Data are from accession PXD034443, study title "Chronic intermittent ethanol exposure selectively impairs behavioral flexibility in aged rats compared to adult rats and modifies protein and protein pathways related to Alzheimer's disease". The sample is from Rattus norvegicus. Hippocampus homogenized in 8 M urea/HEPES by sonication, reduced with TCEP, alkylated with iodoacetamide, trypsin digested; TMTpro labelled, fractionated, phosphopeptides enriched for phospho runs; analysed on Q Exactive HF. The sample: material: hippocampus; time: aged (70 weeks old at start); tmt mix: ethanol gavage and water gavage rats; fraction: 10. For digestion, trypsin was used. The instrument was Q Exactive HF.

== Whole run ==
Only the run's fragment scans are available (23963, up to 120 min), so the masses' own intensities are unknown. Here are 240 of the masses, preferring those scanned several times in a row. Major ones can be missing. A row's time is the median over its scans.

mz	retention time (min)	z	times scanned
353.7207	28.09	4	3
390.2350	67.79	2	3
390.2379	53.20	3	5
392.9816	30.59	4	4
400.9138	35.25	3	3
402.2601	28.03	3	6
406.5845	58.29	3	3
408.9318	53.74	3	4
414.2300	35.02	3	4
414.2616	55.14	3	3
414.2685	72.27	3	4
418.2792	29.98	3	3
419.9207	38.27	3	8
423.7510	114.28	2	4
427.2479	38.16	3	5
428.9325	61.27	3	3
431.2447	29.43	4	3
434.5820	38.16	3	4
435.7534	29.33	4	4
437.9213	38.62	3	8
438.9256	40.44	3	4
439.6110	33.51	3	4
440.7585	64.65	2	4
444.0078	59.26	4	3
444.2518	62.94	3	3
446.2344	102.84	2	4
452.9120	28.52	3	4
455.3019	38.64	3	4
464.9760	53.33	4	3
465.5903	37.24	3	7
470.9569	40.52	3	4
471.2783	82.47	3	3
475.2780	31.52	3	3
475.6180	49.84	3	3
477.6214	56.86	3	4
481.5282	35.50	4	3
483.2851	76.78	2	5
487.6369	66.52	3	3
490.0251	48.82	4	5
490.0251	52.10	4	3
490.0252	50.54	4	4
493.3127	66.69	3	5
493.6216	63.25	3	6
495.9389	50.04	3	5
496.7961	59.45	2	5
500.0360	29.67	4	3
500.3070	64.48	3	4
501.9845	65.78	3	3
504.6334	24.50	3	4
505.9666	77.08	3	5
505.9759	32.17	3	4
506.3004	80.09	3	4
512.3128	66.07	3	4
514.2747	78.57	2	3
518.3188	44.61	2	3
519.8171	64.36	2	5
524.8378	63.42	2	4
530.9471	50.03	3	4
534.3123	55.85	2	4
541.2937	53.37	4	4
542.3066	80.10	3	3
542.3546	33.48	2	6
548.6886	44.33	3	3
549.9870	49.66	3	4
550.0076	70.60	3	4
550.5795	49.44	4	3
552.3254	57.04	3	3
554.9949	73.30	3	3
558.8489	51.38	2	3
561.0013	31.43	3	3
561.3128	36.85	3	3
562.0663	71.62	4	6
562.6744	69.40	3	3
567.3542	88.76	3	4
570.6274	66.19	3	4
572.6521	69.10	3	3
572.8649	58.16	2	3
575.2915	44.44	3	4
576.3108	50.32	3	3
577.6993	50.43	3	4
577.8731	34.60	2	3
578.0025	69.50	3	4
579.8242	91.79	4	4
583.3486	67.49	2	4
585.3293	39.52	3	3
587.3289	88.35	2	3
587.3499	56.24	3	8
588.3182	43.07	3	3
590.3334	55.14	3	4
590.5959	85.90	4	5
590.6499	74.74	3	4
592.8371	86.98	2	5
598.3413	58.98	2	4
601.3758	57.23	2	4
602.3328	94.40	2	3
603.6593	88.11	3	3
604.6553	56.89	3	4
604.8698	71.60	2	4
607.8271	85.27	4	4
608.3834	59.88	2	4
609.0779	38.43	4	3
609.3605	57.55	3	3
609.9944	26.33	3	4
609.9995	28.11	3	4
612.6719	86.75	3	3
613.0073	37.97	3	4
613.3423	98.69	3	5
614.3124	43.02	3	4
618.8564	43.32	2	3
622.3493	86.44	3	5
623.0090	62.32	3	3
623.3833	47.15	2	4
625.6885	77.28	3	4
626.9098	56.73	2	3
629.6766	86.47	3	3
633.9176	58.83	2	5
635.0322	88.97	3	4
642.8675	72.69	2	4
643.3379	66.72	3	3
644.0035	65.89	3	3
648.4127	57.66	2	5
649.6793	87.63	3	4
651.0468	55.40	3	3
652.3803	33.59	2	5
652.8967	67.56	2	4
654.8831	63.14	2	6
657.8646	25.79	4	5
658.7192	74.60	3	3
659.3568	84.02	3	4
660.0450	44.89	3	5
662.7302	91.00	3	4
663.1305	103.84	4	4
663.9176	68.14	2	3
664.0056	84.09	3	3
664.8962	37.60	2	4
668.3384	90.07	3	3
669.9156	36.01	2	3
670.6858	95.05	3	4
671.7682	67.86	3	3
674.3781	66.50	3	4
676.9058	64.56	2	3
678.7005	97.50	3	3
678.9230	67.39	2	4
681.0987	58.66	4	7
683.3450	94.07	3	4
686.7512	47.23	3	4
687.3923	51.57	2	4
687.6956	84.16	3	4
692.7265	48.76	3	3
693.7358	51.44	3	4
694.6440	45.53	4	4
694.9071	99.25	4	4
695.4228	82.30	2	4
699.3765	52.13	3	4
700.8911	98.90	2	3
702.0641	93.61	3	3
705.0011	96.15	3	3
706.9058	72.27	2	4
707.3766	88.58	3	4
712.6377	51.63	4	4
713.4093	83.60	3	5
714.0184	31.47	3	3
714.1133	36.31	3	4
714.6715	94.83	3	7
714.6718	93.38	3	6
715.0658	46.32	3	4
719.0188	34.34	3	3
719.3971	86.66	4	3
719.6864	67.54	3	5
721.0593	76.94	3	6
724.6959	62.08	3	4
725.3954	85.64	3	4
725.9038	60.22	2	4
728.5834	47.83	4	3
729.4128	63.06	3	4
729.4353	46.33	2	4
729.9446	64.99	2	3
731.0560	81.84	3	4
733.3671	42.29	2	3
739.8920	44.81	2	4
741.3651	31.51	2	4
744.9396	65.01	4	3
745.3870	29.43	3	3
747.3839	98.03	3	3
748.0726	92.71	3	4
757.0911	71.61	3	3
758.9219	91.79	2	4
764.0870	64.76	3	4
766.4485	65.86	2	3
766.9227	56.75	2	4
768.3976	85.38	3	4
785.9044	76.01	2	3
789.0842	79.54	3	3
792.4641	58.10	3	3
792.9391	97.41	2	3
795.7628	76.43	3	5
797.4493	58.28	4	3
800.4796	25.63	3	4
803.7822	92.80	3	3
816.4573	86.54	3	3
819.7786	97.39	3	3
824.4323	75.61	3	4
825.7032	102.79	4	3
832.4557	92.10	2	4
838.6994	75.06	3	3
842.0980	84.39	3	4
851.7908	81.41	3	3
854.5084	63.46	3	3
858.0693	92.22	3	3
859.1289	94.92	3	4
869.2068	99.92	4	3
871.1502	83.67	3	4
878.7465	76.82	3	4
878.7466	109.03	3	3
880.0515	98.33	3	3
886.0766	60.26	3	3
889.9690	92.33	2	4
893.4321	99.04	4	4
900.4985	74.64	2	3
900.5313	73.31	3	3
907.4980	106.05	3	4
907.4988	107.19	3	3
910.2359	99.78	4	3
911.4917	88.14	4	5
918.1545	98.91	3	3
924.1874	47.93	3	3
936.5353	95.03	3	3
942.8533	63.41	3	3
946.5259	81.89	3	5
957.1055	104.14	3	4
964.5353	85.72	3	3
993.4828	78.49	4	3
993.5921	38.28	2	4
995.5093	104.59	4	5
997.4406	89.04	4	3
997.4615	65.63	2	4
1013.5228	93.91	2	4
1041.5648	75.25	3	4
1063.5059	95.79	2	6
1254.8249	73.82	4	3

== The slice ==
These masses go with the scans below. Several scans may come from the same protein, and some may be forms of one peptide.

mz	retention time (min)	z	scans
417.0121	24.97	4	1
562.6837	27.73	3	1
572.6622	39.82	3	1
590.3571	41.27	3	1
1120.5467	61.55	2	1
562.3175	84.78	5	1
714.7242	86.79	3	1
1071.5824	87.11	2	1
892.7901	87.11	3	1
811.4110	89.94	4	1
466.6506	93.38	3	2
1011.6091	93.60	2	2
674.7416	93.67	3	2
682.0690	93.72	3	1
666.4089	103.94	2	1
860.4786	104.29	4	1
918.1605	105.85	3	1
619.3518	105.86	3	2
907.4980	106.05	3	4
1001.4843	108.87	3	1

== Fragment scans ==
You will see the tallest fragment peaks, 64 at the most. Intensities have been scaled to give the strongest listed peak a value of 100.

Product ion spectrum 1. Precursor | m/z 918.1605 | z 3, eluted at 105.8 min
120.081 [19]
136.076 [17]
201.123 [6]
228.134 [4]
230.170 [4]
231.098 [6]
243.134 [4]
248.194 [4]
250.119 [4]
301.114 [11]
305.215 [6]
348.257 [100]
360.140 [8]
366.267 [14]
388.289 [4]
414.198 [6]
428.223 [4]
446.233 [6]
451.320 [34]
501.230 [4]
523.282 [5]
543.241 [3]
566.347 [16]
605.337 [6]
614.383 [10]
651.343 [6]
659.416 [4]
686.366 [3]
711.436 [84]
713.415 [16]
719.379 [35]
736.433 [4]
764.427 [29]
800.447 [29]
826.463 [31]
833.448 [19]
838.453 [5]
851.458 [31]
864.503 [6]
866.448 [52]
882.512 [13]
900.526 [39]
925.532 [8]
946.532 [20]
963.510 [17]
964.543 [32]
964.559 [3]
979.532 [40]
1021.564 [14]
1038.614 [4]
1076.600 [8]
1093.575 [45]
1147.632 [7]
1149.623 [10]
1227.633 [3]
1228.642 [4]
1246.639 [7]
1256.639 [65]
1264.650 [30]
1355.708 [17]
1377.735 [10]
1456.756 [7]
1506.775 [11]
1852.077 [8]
Assignments:
* 451.320 = y1 +K(tmtpro)
* 566.347 = y2 +D
* 713.415 = y3 +F
* 800.447 = y4 +S
* 963.510 = y5 +Y
* 1076.600 = y6 +L
* 1147.632 = y7 +A
* 523.282 = b1 +(tmtpro)-W(diox)
* 651.343 = b3 +AG
* 764.427 = b4 +L
* 851.458 = b5 +S
* 964.543 = b6 +I
* 1021.564 = b7 +G
* 1149.623 = b8 +Q
* 1264.650 = b9 +D
* 1377.735 = b10 +I
* 1506.775 = b11 +E
* 833.448 = b5-18
* 946.532 = b6-18
* 1246.639 = b9-18
* 736.433 = a4
* 201.123 = LS internal
* 243.134 = IE internal
* 301.114 = GQD internal
* 414.198 = IGQD internal
* 120.081 = imm. F
* 136.076 = imm. Y
* 305.215 = tag ion
Top hit: (tmtpro)-W(diox)AGLSIGQDIEVALYSFDK(tmtpro)
Certainty: good
Source protein: Vesicle-fusing ATPase (Nsf, Q9QUL6)

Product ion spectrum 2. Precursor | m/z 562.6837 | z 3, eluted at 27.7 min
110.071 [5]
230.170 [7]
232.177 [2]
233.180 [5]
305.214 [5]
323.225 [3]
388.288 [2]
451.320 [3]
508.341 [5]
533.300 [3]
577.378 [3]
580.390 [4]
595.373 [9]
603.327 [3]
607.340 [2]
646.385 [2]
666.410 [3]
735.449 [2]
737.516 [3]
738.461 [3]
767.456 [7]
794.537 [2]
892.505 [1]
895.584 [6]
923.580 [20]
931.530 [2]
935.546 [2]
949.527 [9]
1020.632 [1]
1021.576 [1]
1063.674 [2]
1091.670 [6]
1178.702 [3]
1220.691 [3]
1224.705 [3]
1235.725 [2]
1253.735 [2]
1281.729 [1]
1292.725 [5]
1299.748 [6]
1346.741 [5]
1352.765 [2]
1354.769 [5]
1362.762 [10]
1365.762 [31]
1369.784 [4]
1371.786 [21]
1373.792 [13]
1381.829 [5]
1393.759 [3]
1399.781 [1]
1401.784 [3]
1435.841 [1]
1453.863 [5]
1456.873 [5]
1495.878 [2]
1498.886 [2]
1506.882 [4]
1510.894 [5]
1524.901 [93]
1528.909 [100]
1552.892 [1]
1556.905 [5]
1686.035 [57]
Assignments:
* 451.320 = y1 +K(tmtpro)
* 508.341 = y2 +G
* 595.373 = y3 +S
* 666.410 = y4 +A
* 892.505 = y6 +EP
* 949.527 = y7 +G
* 737.516 = b1 +(tmtpro)-K(tmtpro)
* 794.537 = b2 +G
* 923.580 = b3 +E
* 1020.632 = b4 +P
* 1091.670 = b5 +A
* 1178.702 = b6 +S
* 1235.725 = b7 +G
* 895.584 = a3
* 1063.674 = a5
* 1686.035 = precursor
* 305.214 = tag ion
Top hit: (tmtpro)-K(tmtpro)GEPASGK(tmtpro)
Certainty: good
Source protein: Vesicle-fusing ATPase (Nsf, Q9QUL6)

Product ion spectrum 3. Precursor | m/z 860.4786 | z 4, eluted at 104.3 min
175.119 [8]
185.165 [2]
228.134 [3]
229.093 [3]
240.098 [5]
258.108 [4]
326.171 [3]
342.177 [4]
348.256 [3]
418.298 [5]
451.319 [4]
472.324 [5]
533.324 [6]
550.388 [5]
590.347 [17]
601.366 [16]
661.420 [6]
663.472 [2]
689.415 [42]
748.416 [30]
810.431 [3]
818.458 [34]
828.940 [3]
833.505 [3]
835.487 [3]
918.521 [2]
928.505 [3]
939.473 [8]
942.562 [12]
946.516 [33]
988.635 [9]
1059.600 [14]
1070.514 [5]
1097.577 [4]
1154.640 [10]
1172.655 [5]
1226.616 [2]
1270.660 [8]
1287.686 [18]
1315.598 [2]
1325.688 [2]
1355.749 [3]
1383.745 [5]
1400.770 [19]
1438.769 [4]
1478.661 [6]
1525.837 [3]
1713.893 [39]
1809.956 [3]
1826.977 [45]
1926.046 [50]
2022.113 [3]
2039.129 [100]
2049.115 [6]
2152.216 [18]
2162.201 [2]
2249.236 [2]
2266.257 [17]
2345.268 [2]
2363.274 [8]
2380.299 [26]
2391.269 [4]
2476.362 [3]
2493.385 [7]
Assignments:
* 175.119 = y1 +R
* 472.324 = y4 +ALL
* 601.366 = y5 +E
* 942.562 = y8 +LID
* 1154.640 = y10 +PD
* 1525.837 = y13 +TNR
* 828.940 = y14(2+) +M
* 1713.893 = y15 +G
* 1826.977 = y16 +I
* 1926.046 = y17 +V
* 2039.129 = y18 +L
* 2152.216 = y19 +I
* 2266.257 = y20 +N
* 2380.299 = y21 +N
* 2493.385 = y22 +L
* 418.298 = b1 +(tmtpro)-I
* 533.324 = b2 +D
* 590.347 = b3 +G
* 689.415 = b4 +V
* 818.458 = b5 +E
* 946.516 = b6 +Q
* 1059.600 = b7 +L
* 1287.686 = b9 +NN
* 1400.770 = b10 +I
* 1809.956 = y16-17
* 2022.113 = y18-17
* 2249.236 = y20-17
* 2363.274 = y21-17
* 2476.362 = y22-17
* 928.505 = b6-18
* 1270.660 = b9-17
* 1383.745 = b10-17
* 661.420 = a4
* 918.521 = a6
* 228.134 = LN internal
* 229.093 = NN internal
* 240.098 = EQ-18 internal
* 258.108 = EQ internal
* 326.171 = PDL internal
* 342.177 = LNN internal
Top hit: (tmtpro)-IDGVEQLNNILVIGMTNRPDLIDEALLR
Certainty: firm
Source protein: Vesicle-fusing ATPase (Nsf, Q9QUL6)

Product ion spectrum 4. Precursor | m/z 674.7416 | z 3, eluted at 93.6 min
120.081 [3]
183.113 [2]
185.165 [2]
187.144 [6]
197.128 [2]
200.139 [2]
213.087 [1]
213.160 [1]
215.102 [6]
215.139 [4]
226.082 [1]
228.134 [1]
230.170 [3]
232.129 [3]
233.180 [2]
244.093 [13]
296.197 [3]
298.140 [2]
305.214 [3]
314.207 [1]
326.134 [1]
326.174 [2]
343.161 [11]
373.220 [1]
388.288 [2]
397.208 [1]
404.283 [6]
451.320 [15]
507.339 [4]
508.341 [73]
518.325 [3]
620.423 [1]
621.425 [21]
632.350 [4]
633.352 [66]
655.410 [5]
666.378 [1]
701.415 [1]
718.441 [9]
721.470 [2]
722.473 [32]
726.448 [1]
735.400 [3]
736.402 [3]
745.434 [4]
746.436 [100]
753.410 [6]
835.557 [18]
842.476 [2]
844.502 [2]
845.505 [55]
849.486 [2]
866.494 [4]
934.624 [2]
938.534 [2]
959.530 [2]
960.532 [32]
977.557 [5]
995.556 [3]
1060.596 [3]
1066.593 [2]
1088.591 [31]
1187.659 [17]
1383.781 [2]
Assignments:
* 451.320 = y1 +K(tmtpro)
* 508.341 = y2 +G
* 621.425 = y3 +I
* 722.473 = y4 +T
* 835.557 = y5 +I
* 934.624 = y6 +V
* 404.283 = b1 +(tmtpro)-V
* 518.325 = b2 +N
* 633.352 = b3 +D
* 746.436 = b4 +I
* 845.505 = b5 +V
* 960.532 = b6 +D
* 1088.591 = b7 +Q
* 1187.659 = b8 +V
* 1383.781 = b10-18
* 718.441 = a4
* 1060.596 = a7
* 185.165 = IV-28 internal
* 187.144 = IT-28 internal
* 197.128 = IT-18 internal
* 200.139 = QV-28 internal
* 213.160 = IV internal
* 215.102 = VD internal
* 215.139 = IT internal
* 228.134 = QV internal
* 244.093 = DQ internal
* 296.197 = VIT-18 internal
* 314.207 = VIT internal
* 343.161 = NDI internal
* 305.214 = tag ion
Top hit: (tmtpro)-VNDIVDQVITIGK(tmtpro)
Certainty: firm
Source protein: Glutamate receptor 2 (Gria2, P19491)

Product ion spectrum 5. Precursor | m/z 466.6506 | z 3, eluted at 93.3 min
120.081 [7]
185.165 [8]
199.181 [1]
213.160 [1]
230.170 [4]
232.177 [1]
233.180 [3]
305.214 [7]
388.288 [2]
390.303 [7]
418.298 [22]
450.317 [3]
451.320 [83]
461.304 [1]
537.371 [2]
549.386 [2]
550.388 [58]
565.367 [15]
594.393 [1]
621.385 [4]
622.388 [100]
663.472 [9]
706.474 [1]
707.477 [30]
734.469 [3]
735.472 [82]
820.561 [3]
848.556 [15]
Assignments:
* 451.320 = y1 +K(tmtpro)
* 550.388 = y2 +V
* 663.472 = y3 +L
* 418.298 = b1 +(tmtpro)-L
* 565.367 = b2 +F
* 622.388 = b3 +G
* 735.472 = b4 +L
* 848.556 = b5 +L
* 390.303 = a1
* 537.371 = a2
* 594.393 = a3
* 707.477 = a4
* 820.561 = a5
* 185.165 = LV-28 internal
* 213.160 = LV internal
* 120.081 = imm. F
* 305.214 = tag ion
Top hit: (tmtpro)-LFGLLVK(tmtpro)
Certainty: firm
Source protein: Vesicle-fusing ATPase (Nsf, Q9QUL6) (or a close relative)

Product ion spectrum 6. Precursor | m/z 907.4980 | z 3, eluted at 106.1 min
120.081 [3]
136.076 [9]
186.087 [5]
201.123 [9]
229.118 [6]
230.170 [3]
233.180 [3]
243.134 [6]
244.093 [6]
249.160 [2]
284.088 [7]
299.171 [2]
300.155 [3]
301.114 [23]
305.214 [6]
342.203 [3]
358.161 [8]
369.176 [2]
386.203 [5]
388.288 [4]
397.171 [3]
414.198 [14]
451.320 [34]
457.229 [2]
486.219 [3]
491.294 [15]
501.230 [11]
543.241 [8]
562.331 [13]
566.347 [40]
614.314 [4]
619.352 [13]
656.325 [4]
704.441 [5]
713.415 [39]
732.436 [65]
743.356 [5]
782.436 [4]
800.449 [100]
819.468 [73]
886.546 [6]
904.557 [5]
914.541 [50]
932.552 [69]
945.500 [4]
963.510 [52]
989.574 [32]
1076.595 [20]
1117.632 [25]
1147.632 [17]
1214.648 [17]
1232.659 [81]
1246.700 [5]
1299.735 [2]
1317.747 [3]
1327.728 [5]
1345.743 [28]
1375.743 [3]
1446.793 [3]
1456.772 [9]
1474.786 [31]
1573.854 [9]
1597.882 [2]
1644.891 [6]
Compared with scan 1, the neutral mass is about 31.99 Da lighter. Shared peaks include scan 1's y1, y2, y3, y4, y5, y6 and y7. Moved by the same mass: scan 1's b1 to 491.294, b3 to 619.352, b4 to 732.436, b5 to 819.468, b6 to 932.552.
Assignments:
* 451.320 = y1 +K(tmtpro)
* 566.347 = y2 +D
* 713.415 = y3 +F
* 800.449 = y4 +S
* 963.510 = y5 +Y
* 1076.595 = y6 +L
* 1147.632 = y7 +A
* 1246.700 = y8 +V
* 1375.743 = y9 +E
* 491.294 = b1 +(tmtpro)-W
* 562.331 = b2 +A
* 619.352 = b3 +G
* 732.436 = b4 +L
* 819.468 = b5 +S
* 932.552 = b6 +I
* 989.574 = b7 +G
* 1117.632 = b8 +Q
* 1232.659 = b9 +D
* 1345.743 = b10 +I
* 1474.786 = b11 +E
* 1573.854 = b12 +V
* 1644.891 = b13 +A
* 782.436 = y4-18
* 945.500 = y5-18
* 914.541 = b6-18
* 1214.648 = b9-18
* 1327.728 = b10-18
* 1456.772 = b11-18
* 704.441 = a4
* 904.557 = a6
* 1317.747 = a10
* 1446.793 = a11
* 186.087 = GQ internal
* 201.123 = LS internal
* 229.118 = DI internal
* 243.134 = IE internal
* 244.093 = QD internal
* 299.171 = IGQ internal
* 300.155 = EVA internal
* 301.114 = GQD internal
* 342.203 = IEV internal
* 358.161 = DIE internal
* 386.203 = SIGQ internal
* 414.198 = IGQD internal
* 457.229 = DIEV internal
* 486.219 = QDIE internal
* 120.081 = imm. F
* 136.076 = imm. Y
* 305.214 = tag ion
Top hit: (tmtpro)-WAGLSIGQDIEVALYSFDK(tmtpro)
Certainty: firm
Source protein: Vesicle-fusing ATPase (Nsf, Q9QUL6)

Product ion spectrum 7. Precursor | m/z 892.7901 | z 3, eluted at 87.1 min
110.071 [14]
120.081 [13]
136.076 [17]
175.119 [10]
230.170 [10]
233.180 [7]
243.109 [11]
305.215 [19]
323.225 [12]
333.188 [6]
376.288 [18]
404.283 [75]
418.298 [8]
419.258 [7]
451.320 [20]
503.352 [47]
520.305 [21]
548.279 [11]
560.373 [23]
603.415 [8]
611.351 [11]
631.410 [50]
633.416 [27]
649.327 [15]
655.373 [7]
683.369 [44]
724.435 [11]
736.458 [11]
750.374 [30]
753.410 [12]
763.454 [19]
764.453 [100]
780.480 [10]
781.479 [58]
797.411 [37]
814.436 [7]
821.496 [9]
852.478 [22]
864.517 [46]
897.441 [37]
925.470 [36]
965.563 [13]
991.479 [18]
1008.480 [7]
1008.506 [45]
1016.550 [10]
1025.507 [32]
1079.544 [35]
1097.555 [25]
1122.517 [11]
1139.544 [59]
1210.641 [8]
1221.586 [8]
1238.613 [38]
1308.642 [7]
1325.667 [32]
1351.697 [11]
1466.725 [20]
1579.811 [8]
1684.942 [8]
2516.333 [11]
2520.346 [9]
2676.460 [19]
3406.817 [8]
Assignments:
* 175.119 = y1 +R
* 333.188 = y3 +AS
* 548.279 = y5 +SQ
* 649.327 = y6 +T
* 750.374 = y7 +T
* 897.441 = y8 +F
* 1025.507 = y9 +Q
* 1139.544 = y10 +N
* 1238.613 = y11 +V
* 1351.697 = y12 +I
* 1466.725 = y13 +D
* 1579.811 = y14 +L
* 419.258 = b1 +(tmtpro)-N
* 520.305 = b2 +T
* 683.369 = b3 +Y
* 797.411 = b4 +N
* 925.470 = b5 +Q
* 1097.555 = b7 +TA
* 1210.641 = b8 +L
* 1325.667 = b9 +D
* 1008.480 = y9-17
* 1122.517 = y10-17
* 1221.586 = y11-17
* 1008.506 = b6-18
* 1079.544 = b7-18
* 1308.642 = b9-17
* 655.373 = a3
* 243.109 = NQ internal
* 120.081 = imm. F
* 136.076 = imm. Y
* 305.215 = tag ion
Top hit: (tmtpro)-NTYNQTALDIVNQFTTSQASR
Certainty: firm
Source protein: Caskin-2 (Caskin2, A6HKQ8)

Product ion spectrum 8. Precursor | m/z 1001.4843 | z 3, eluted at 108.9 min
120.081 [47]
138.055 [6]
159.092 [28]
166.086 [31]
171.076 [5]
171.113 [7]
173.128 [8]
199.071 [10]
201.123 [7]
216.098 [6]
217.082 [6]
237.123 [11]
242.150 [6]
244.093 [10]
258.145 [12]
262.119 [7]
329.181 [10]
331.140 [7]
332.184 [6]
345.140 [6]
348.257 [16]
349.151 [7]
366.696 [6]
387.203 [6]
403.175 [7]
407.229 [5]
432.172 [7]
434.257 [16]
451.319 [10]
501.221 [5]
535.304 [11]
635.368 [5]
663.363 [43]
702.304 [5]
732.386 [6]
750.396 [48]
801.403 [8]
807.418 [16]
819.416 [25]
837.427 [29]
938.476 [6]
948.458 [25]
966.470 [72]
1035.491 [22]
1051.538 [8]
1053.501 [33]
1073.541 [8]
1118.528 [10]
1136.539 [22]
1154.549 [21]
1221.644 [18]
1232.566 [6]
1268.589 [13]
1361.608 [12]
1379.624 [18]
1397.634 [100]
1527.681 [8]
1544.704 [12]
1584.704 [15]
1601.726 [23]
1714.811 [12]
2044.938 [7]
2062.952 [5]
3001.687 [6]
Assignments:
* 166.086 = y1 +F
* 237.123 = y2 +A
* 407.229 = y4 +LG
* 434.257 = b1 +(tmtpro)-E
* 535.304 = b2 +T
* 663.363 = b3 +Q
* 750.396 = b4 +S
* 837.427 = b5 +S
* 966.470 = b6 +E
* 1053.501 = b7 +S
* 1154.549 = b8 +T
* 1268.589 = b9 +N
* 1397.634 = b10 +E
* 1544.704 = b11 +F
* 1601.726 = b12 +G
* 1714.811 = b13 +I
* 2062.952 = b16 +FNS
* 732.386 = b4-18
* 819.416 = b5-18
* 948.458 = b6-18
* 1035.491 = b7-18
* 1136.539 = b8-18
* 1379.624 = b10-18
* 1527.681 = b11-17
* 1584.704 = b12-17
* 2044.938 = b16-18
* 635.368 = a3
* 938.476 = a6
* 171.113 = GI internal
* 173.128 = SL-28 internal
* 199.071 = SE-18 internal
* 201.123 = SL internal
* 216.098 = QS internal
* 217.082 = SE internal
* 242.150 = LGA internal
* 244.093 = NE internal
* 258.145 = SLG internal
* 262.119 = FN internal
* 329.181 = SLGA internal
* 331.140 = FNS-18 internal
* 345.140 = TNE internal
* 349.151 = FNS internal
* 387.203 = SLW internal
* 432.172 = QSSE internal
* 120.081 = imm. F
* 159.092 = imm. W
Top hit: (tmtpro)-ETQSSESTNEFGIFNSLWFSLGAF
Certainty: firm
Source protein: Glutamate receptor 2 (Gria2, P19491)

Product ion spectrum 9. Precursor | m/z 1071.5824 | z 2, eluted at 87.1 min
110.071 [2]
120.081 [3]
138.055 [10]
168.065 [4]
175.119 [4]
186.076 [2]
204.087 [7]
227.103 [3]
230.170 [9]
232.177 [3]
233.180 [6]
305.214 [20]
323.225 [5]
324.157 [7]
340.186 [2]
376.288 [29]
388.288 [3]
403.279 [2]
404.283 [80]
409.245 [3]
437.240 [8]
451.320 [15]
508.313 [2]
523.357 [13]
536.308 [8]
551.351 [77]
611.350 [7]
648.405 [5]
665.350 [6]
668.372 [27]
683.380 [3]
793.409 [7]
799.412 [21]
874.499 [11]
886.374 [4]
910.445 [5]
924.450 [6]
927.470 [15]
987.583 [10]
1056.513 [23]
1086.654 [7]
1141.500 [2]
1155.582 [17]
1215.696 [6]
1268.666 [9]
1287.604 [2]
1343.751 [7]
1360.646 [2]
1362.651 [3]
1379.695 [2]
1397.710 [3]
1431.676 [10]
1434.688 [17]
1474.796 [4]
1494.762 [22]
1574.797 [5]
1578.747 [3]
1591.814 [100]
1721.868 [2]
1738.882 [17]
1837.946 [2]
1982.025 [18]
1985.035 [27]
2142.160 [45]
Assignments:
* 451.320 = y1 +K(tmtpro)
* 611.350 = y2 +C(cam)
* 668.372 = y3 +G
* 799.412 = y4 +M
* 927.470 = y5 +Q
* 1056.513 = y6 +E
* 1155.582 = y7 +V
* 1268.666 = y8 +I
* 1397.710 = y9 +E
* 1494.762 = y10 +P
* 1591.814 = y11 +P
* 1738.882 = y12 +F
* 404.283 = b1 +(tmtpro)-V
* 551.351 = b2 +F
* 648.405 = b3 +P
* 874.499 = b5 +PE
* 987.583 = b6 +I
* 1086.654 = b7 +V
* 1215.696 = b8 +E
* 1343.751 = b9 +Q
* 1474.796 = b10 +M
* 910.445 = y5-17
* 1379.695 = y9-18
* 1574.797 = y11-17
* 1721.868 = y12-17
* 376.288 = a1
* 523.357 = a2
* 2142.160 = precursor
* 227.103 = PE internal
* 324.157 = PPE internal
* 340.186 = PEI internal
* 437.240 = PPEI internal
* 536.308 = PPEIV internal
* 665.350 = PPEIVE internal
* 120.081 = imm. F
* 305.214 = tag ion
Top hit: (tmtpro)-VFPPEIVEQMGC(cam)K(tmtpro)
Certainty: firm
Source protein: Vesicle-fusing ATPase (Nsf, Q9QUL6)

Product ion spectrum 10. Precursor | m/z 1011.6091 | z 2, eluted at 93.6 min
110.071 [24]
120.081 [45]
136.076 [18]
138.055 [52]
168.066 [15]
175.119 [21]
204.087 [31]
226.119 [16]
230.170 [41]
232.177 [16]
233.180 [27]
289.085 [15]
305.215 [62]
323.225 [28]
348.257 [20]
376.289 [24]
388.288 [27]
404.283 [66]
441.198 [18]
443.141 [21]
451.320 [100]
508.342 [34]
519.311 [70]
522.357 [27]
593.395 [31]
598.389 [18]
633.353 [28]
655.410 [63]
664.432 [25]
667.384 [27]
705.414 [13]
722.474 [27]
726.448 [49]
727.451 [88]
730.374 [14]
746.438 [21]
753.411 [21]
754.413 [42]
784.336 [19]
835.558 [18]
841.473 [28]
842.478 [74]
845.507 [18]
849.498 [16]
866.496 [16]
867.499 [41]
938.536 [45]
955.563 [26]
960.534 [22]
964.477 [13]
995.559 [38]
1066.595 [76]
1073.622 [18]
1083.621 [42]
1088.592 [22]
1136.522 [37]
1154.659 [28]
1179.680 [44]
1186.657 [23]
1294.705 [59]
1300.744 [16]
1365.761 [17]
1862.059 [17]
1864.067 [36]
The same neutral mass as scan 4, at another charge and at about the same time. Recurring here: scan 4's b4, b5, b6, b7, y1, y2, y4 and y5.
Assignments:
* 451.320 = y1 +K(tmtpro)
* 508.342 = y2 +G
* 722.474 = y4 +TI
* 835.558 = y5 +I
* 404.283 = b1 +(tmtpro)-V
* 633.353 = b3 +ND
* 746.438 = b4 +I
* 845.507 = b5 +V
* 960.534 = b6 +D
* 1088.592 = b7 +Q
* 1300.744 = b9 +VI
* 376.289 = a1
* 305.215 = tag ion
Top hit: (tmtpro)-VNDIVDQVITIGK(tmtpro)
Certainty: firm
Source protein: Glutamate receptor 2 (Gria2, P19491)

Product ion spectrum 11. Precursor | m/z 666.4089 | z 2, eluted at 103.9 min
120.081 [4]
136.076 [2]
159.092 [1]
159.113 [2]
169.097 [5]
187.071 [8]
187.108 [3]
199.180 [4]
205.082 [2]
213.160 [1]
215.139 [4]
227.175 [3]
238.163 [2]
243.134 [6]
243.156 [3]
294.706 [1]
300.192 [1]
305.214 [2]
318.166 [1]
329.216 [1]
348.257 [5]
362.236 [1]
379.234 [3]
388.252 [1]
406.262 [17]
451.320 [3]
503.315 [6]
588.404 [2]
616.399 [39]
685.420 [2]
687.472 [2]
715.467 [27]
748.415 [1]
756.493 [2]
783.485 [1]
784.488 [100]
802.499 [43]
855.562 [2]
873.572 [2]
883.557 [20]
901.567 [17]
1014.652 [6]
Assignments:
* 205.082 = y2 +EG
* 318.166 = y3 +L
* 406.262 = b1 +(tmtpro)-T
* 503.315 = b2 +P
* 616.399 = b3 +L
* 715.467 = b4 +V
* 802.499 = b5 +S
* 901.567 = b6 +V
* 1014.652 = b7 +L
* 187.071 = y2-18
* 784.488 = b5-18
* 883.557 = b6-18
* 588.404 = a3
* 687.472 = a4
* 873.572 = a6
* 159.113 = VS-28 internal
* 169.097 = VS-18 internal
* 187.108 = VS internal
* 199.180 = LL-28 internal
* 213.160 = LV internal
* 215.139 = LE-28 internal
* 227.175 = LL internal
* 243.134 = LE internal
* 300.192 = LVS internal
* 305.214 = tag ion
Top hit: (tmtpro)-TPLVSVLLEG
Certainty: firm
Source protein: Vesicle-fusing ATPase (Nsf, Q9QUL6)

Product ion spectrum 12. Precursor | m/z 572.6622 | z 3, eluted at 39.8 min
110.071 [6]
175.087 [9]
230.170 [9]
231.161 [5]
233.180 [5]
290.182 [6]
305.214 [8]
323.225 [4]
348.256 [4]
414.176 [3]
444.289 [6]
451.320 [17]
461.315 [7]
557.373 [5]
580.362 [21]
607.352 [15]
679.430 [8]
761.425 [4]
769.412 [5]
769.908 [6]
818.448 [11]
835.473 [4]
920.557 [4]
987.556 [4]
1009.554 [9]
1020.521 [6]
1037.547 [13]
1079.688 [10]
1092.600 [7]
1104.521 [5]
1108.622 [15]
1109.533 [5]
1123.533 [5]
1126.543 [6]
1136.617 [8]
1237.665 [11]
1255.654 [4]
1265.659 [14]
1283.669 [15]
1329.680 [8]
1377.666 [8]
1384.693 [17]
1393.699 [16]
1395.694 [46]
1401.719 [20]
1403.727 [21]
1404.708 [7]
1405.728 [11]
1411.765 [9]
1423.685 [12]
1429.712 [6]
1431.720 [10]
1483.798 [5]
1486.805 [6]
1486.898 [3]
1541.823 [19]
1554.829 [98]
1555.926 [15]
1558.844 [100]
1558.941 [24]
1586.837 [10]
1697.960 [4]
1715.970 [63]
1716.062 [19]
Assignments: -
Top hit: unknown

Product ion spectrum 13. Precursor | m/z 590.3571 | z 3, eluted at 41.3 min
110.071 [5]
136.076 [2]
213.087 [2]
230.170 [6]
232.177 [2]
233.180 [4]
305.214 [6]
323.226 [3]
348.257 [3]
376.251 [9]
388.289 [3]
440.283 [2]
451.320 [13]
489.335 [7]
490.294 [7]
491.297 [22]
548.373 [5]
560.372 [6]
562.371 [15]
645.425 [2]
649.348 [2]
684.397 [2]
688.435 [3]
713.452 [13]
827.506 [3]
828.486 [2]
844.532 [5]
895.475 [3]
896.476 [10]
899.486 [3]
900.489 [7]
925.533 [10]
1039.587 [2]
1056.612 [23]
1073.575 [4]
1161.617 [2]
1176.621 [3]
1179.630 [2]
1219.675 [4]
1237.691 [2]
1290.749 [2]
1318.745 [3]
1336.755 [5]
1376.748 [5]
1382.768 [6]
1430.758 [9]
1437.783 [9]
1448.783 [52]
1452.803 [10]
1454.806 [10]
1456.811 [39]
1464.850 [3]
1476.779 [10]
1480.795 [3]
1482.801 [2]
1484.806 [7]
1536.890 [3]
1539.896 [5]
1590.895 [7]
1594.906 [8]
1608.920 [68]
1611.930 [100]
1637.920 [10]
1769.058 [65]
Assignments:
* 451.320 = y1 +K(tmtpro)
* 713.452 = y3 +YV
* 828.486 = y4 +D
* 925.533 = y5 +P
* 376.251 = b1 +(tmtpro)-A
* 489.335 = b2 +L
* 560.372 = b3 +A
* 688.435 = b4 +Q
* 844.532 = b5 +R
* 1056.612 = b7 +PD
* 1219.675 = b8 +Y
* 1318.745 = b9 +V
* 827.506 = b5-17
* 1039.587 = b7-17
* 348.257 = a1
* 1290.749 = a9
* 1769.058 = precursor
* 136.076 = imm. Y
* 305.214 = tag ion
Top hit: (tmtpro)-ALAQRPDYVK(tmtpro)
Certainty: firm
Source protein: Anaphase promoting complex subunit 7 (Anapc7, D3ZIT4)

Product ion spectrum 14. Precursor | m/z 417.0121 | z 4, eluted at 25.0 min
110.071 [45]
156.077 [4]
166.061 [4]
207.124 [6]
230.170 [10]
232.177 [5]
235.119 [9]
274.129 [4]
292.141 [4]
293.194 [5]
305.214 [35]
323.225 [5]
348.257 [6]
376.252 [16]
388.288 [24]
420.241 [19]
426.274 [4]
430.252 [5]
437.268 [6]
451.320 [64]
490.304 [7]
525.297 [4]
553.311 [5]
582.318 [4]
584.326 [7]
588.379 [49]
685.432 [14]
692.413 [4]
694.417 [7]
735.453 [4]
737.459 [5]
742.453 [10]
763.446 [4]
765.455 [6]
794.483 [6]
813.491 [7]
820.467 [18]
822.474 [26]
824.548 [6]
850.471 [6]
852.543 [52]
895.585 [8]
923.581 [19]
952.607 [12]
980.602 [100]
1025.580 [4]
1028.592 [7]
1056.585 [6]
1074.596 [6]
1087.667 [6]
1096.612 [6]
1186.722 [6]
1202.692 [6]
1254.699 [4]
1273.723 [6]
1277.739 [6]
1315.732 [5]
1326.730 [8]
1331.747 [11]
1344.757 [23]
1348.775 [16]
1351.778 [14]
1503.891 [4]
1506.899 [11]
Assignments:
* 451.320 = y1 +K(tmtpro)
* 588.379 = y2 +H
* 685.432 = y3 +P
* 742.453 = y4 +G
* 813.491 = y5 +A
* 420.241 = b1 +(tmtpro)-D
* 852.543 = b2 +K(tmtpro)
* 923.581 = b3 +A
* 980.602 = b4 +G
* 824.548 = a2
* 895.585 = a3
* 952.607 = a4
* 207.124 = PH-28 internal
* 235.119 = PH internal
* 292.141 = GPH internal
* 110.071 = imm. H
* 305.214 = tag ion
Top hit: (tmtpro)-DK(tmtpro)AGPHK(tmtpro)
Certainty: firm
Source protein: Cytochrome c oxidase subunit 5A, mitochondrial (Cox5a, P11240)

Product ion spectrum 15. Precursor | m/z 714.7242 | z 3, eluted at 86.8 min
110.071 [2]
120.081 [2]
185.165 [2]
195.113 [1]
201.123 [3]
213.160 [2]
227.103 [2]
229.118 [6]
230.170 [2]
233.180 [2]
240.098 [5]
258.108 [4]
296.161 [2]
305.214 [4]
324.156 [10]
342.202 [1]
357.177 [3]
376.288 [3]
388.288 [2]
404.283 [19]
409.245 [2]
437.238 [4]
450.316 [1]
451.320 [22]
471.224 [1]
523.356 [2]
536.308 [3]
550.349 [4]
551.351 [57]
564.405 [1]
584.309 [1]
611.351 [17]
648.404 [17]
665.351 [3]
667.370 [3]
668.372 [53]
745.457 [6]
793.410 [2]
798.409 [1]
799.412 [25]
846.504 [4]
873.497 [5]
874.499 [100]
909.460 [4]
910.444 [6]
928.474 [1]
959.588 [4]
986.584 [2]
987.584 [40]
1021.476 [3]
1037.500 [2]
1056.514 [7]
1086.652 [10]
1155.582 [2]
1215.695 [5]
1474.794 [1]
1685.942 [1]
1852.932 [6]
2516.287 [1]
The same neutral mass as scan 9, at another charge and at about the same time. Shared peaks include that scan's b8, b10, y1, y2, y3, y4, y6 and y7.
Assignments:
* 451.320 = y1 +K(tmtpro)
* 611.351 = y2 +C(cam)
* 668.372 = y3 +G
* 799.412 = y4 +M
* 1056.514 = y6 +EQ
* 1155.582 = y7 +V
* 404.283 = b1 +(tmtpro)-V
* 551.351 = b2 +F
* 648.404 = b3 +P
* 745.457 = b4 +P
* 874.499 = b5 +E
* 987.584 = b6 +I
* 1086.652 = b7 +V
* 1215.695 = b8 +E
* 1474.794 = b10 +QM
* 910.444 = y5-17
* 376.288 = a1
* 523.356 = a2
* 846.504 = a5
* 959.588 = a6
* 185.165 = IV-28 internal
* 195.113 = PP internal
* 201.123 = VE-28 internal
* 213.160 = IV internal
* 227.103 = PE internal
* 229.118 = VE internal
* 240.098 = EQ-18 internal
* 258.108 = EQ internal
* 324.156 = PPE internal
* 342.202 = EIV internal
* 357.177 = VEQ internal
* 437.238 = PPEI internal
* 471.224 = FPPE internal
* 536.308 = PPEIV internal
* 665.351 = PPEIVE internal
* 120.081 = imm. F
* 305.214 = tag ion
Top hit: (tmtpro)-VFPPEIVEQMGC(cam)K(tmtpro)
Certainty: firm
Source protein: Vesicle-fusing ATPase (Nsf, Q9QUL6)

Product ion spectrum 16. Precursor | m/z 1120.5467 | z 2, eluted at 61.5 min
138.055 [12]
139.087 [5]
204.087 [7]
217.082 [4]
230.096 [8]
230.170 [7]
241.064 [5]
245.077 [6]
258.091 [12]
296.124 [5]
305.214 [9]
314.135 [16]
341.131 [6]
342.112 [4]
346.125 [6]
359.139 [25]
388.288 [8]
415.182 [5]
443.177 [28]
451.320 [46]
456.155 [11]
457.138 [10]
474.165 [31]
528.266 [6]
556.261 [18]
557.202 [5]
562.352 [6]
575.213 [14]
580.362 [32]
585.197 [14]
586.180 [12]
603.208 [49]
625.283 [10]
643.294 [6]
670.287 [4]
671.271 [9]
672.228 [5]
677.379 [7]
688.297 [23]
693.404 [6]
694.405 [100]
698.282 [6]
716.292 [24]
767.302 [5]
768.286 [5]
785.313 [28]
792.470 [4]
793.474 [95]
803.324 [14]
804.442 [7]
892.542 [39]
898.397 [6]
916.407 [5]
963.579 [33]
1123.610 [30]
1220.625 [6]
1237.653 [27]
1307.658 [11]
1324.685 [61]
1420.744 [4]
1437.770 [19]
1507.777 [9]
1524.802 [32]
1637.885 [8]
Assignments:
* 451.320 = y1 +K(tmtpro)
* 580.362 = y2 +E
* 694.405 = y3 +N
* 793.474 = y4 +V
* 892.542 = y5 +V
* 963.579 = y6 +A
* 1123.610 = y7 +C(cam)
* 1237.653 = y8 +N
* 1324.685 = y9 +S
* 1437.770 = y10 +L
* 1524.802 = y11 +S
* 1637.885 = y12 +L
* 258.091 = b2 +C(cam)P
* 359.139 = b3 +T
* 474.165 = b4 +D
* 603.208 = b5 +E
* 716.292 = b6 +L
* 803.324 = b7 +S
* 916.407 = b8 +L
* 562.352 = y2-18
* 677.379 = y3-17
* 1220.625 = y8-17
* 1307.658 = y9-17
* 1420.744 = y10-17
* 1507.777 = y11-17
* 341.131 = b3-18
* 456.155 = b4-18
* 585.197 = b5-18
* 698.282 = b6-18
* 785.313 = b7-18
* 898.397 = b8-18
* 230.096 = a2
* 575.213 = a5
* 688.297 = a6
* 217.082 = TD internal
* 245.077 = DE internal
* 296.124 = PTD-18 internal
* 314.135 = PTD internal
* 346.125 = TDE internal
* 443.177 = PTDE internal
* 556.261 = PTDEL internal
* 643.294 = PTDELS internal
* 305.214 = tag ion
Top hit: C(cam)PTDELSLSNC(cam)AVVNEK(tmtpro)
Certainty: firm
Source protein: Vesicle-fusing ATPase (Nsf, Q9QUL6)

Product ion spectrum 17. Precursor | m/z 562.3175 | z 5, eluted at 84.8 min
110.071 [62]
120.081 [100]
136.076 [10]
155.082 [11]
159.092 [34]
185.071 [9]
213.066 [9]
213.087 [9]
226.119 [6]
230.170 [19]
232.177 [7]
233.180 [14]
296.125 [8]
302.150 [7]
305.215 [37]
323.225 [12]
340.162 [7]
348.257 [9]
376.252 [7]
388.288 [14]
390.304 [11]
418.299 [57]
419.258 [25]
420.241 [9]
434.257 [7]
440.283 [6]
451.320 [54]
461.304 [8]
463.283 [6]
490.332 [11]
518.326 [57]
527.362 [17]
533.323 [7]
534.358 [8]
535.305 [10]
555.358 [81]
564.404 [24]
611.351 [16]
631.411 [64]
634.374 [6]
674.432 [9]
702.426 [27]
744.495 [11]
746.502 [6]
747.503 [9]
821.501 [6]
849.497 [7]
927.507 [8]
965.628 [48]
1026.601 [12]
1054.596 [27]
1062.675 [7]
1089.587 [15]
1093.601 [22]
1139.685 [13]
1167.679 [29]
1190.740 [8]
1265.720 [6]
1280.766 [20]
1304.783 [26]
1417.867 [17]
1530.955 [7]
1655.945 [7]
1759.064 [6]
Assignments:
* 451.320 = y1 +K(tmtpro)
* 611.351 = y2 +C(cam)
* 418.299 = b1 +(tmtpro)-L
* 1054.596 = b8
* 1167.679 = b9 +I
* 1280.766 = b10 +I
* 1655.945 = b13 +IFD
* 390.304 = a1
* 1026.601 = a8
* 1139.685 = a9
* 110.071 = imm. H
* 120.081 = imm. F
* 305.215 = tag ion
Top hit: (tmtpro)-LGANSGLHIIIFDEIDAIC(cam)K(tmtpro)
Certainty: good
Source protein: Vesicle-fusing ATPase (Nsf, Q9QUL6)

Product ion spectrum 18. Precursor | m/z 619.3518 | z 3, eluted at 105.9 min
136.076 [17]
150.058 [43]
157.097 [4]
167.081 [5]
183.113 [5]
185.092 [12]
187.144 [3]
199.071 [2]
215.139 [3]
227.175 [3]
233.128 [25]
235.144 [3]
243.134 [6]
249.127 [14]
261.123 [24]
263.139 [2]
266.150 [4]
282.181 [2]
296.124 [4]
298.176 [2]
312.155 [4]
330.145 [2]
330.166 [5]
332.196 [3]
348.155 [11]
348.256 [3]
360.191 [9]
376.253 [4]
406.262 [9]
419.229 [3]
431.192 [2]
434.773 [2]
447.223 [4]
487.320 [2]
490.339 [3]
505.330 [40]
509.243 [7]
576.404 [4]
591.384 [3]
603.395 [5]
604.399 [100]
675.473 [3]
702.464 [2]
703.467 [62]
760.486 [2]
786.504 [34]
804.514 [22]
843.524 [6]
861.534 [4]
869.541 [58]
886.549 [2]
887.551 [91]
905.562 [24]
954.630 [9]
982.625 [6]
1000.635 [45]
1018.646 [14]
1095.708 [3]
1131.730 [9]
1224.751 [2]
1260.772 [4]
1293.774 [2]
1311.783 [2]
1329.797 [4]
Assignments:
* 150.058 = y1 +M
* 249.127 = y2 +V
* 509.243 = y4 +PY
* 406.262 = b1 +(tmtpro)-T
* 505.330 = b2 +V
* 604.399 = b3 +V
* 703.467 = b4 +V
* 804.514 = b5 +T
* 905.562 = b6 +T
* 1018.646 = b7 +I
* 1131.730 = b8 +L
* 1260.772 = b9 +E
* 487.320 = b2-18
* 786.504 = b5-18
* 887.551 = b6-18
* 1000.635 = b7-18
* 1329.797 = b10-18
* 576.404 = a3
* 675.473 = a4
* 157.097 = SP-28 internal
* 167.081 = SP-18 internal
* 185.092 = SP internal
* 187.144 = TI-28 internal
* 215.139 = TI internal
* 227.175 = IL internal
* 233.128 = PY-28 internal
* 235.144 = YV-28 internal
* 243.134 = LE internal
* 261.123 = PY internal
* 263.139 = YV internal
* 312.155 = LES-18 internal
* 330.145 = SPY-18 internal
* 330.166 = LES internal
* 348.155 = SPY internal
* 360.191 = PYV internal
* 447.223 = SPYV internal
* 136.076 = imm. Y
Top hit: (tmtpro)-TVVVTTILESPYVM
Certainty: firm
Source protein: Glutamate receptor 2 (Gria2, P19491)

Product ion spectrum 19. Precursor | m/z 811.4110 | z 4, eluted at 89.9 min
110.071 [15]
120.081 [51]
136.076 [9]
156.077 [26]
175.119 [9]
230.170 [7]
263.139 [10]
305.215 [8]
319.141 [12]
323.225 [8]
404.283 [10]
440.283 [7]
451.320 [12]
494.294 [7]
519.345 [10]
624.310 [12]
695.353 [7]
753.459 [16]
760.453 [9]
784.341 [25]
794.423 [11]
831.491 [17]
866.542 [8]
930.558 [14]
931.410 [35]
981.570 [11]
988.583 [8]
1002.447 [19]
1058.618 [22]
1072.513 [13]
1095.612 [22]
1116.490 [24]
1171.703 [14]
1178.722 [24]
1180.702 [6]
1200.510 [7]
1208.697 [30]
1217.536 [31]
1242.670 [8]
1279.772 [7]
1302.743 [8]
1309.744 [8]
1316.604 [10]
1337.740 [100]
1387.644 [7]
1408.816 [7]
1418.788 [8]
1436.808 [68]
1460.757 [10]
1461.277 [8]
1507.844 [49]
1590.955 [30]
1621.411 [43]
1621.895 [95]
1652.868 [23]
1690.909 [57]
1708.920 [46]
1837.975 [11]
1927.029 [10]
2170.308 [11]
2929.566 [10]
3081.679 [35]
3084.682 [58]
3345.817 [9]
Assignments:
* 175.119 = y1 +R
* 624.310 = y5
* 784.341 = y6 +C(cam)
* 931.410 = y7 +F
* 1002.447 = y8 +A
* 1116.490 = y9 +N
* 1217.536 = y10 +T
* 1316.604 = y11 +V
* 1387.644 = y12 +A
* 519.345 = b2 +(tmtpro)-LT
* 753.459 = b4 +PH
* 866.542 = b5 +I
* 981.570 = b6 +D
* 1095.612 = b7 +N
* 1208.697 = b8 +L
* 1337.740 = b9 +E
* 1436.808 = b10 +V
* 1507.844 = b11 +A
* 1621.895 = b12 +N
* 1708.920 = b13 +S
* 1927.029 = b15 +FA
* 1200.510 = y10-17
* 1418.788 = b10-18
* 1690.909 = b13-18
* 1837.975 = b14-18
* 1180.702 = a8
* 1309.744 = a9
* 1408.816 = a10
* 110.071 = imm. H
* 120.081 = imm. F
* 305.215 = tag ion
Top hit: (tmtpro)-LTPHIDNLEVANSFAVTNAFC(cam)SQFSR
Certainty: firm
Source protein: Glutamate receptor 2 (Gria2, P19491)

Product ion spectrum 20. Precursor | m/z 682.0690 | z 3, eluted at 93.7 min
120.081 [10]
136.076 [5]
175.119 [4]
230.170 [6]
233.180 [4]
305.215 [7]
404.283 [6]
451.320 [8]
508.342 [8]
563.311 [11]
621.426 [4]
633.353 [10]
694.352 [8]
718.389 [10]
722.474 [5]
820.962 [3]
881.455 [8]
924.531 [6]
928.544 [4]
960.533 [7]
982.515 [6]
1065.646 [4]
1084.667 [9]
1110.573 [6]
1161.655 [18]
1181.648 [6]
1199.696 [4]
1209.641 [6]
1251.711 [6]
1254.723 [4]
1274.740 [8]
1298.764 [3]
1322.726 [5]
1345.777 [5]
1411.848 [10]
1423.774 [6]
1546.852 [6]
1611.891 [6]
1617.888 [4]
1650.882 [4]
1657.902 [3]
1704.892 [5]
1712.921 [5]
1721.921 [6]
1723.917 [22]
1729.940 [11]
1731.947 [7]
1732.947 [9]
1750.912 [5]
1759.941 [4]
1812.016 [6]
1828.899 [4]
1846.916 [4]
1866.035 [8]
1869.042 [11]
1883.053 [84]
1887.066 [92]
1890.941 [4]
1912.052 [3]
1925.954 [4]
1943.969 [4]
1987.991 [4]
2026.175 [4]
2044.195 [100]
Assignments:
* 451.320 = y1 +K(tmtpro)
* 508.342 = y2 +G
* 621.426 = y3 +I
* 722.474 = y4 +T
* 1199.696 = y8
* 1298.764 = y9 +V
* 1411.848 = y10 +I
* 820.962 = y12(2+) +ND
* 404.283 = b1 +(tmtpro)-V
* 633.353 = b3 +ND
* 982.515 = b6 +IVD(na)
* 1110.573 = b7 +Q
* 1209.641 = b8 +V
* 1322.726 = b9 +I
* 1423.774 = b10 +T
* 1181.648 = a8
* 2044.195 = precursor
* 305.215 = tag ion
Top hit: (tmtpro)-VNDIVDQVITIGK(tmtpro) + a sodium ion in place of a proton (+21.982 Da) (site open)
Certainty: tentative
Source protein: Glutamate receptor 2 (Gria2, P19491), if the peptide is right

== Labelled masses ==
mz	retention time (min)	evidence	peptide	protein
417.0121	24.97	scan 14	(tmtpro)-DK(tmtpro)AGPHK(tmtpro)	Cox5a
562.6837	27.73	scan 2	(tmtpro)-K(tmtpro)GEPASGK(tmtpro)	Nsf
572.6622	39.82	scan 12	unassigned	-
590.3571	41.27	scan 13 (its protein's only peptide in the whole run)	(tmtpro)-ALAQRPDYVK(tmtpro)	Anapc7 (rests on one peptide)
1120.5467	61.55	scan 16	C(cam)PTDELSLSNC(cam)AVVNEK(tmtpro)	Nsf
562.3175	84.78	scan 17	(tmtpro)-LGANSGLHIIIFDEIDAIC(cam)K(tmtpro)	Nsf
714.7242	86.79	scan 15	(tmtpro)-VFPPEIVEQMGC(cam)K(tmtpro)	Nsf
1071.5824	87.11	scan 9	(tmtpro)-VFPPEIVEQMGC(cam)K(tmtpro)	Nsf
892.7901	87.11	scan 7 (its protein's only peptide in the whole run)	(tmtpro)-NTYNQTALDIVNQFTTSQASR	Caskin2 (rests on one peptide)
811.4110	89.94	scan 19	(tmtpro)-LTPHIDNLEVANSFAVTNAFC(cam)SQFSR	Gria2
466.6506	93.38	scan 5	(tmtpro)-LFGLLVK(tmtpro)	Nsf (or a close relative)
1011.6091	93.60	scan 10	(tmtpro)-VNDIVDQVITIGK(tmtpro)	Gria2
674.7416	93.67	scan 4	(tmtpro)-VNDIVDQVITIGK(tmtpro)	Gria2
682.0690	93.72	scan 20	(tmtpro)-VNDIVDQVITIGK(tmtpro), carrying a sodium ion in place of a proton (+21.982 Da) at an undetermined site (only a guess)	Gria2, if the peptide is right
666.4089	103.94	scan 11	(tmtpro)-TPLVSVLLEG	Nsf
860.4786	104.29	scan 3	(tmtpro)-IDGVEQLNNILVIGMTNRPDLIDEALLR	Nsf
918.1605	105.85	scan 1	(tmtpro)-W(diox)AGLSIGQDIEVALYSFDK(tmtpro)	Nsf
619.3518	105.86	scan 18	(tmtpro)-TVVVTTILESPYVM	Gria2
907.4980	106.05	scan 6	(tmtpro)-WAGLSIGQDIEVALYSFDK(tmtpro)	Nsf
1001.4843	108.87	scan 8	(tmtpro)-ETQSSESTNEFGIFNSLWFSLGAF	Gria2

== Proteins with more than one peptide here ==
- Scans 1, 2, 3, 5, 6, 9, 11, 15, 16 and 17: 8 peptides of Vesicle-fusing ATPase (Nsf, Q9QUL6). These scans cover residues 11-27, 69-87, 144-150, 161-168, 239-251, 316-335, 358-385 and 534-543 of its 744 residues. 1 of the peptides could also come from a close relative.
- Scans 4, 8, 10, 18 and 19: 4 peptides of Glutamate receptor 2 (Gria2, P19491). These scans cover residues 58-83, 216-228, 415-428 and 582-605 of its 883 residues. Scan 20 may belong here too.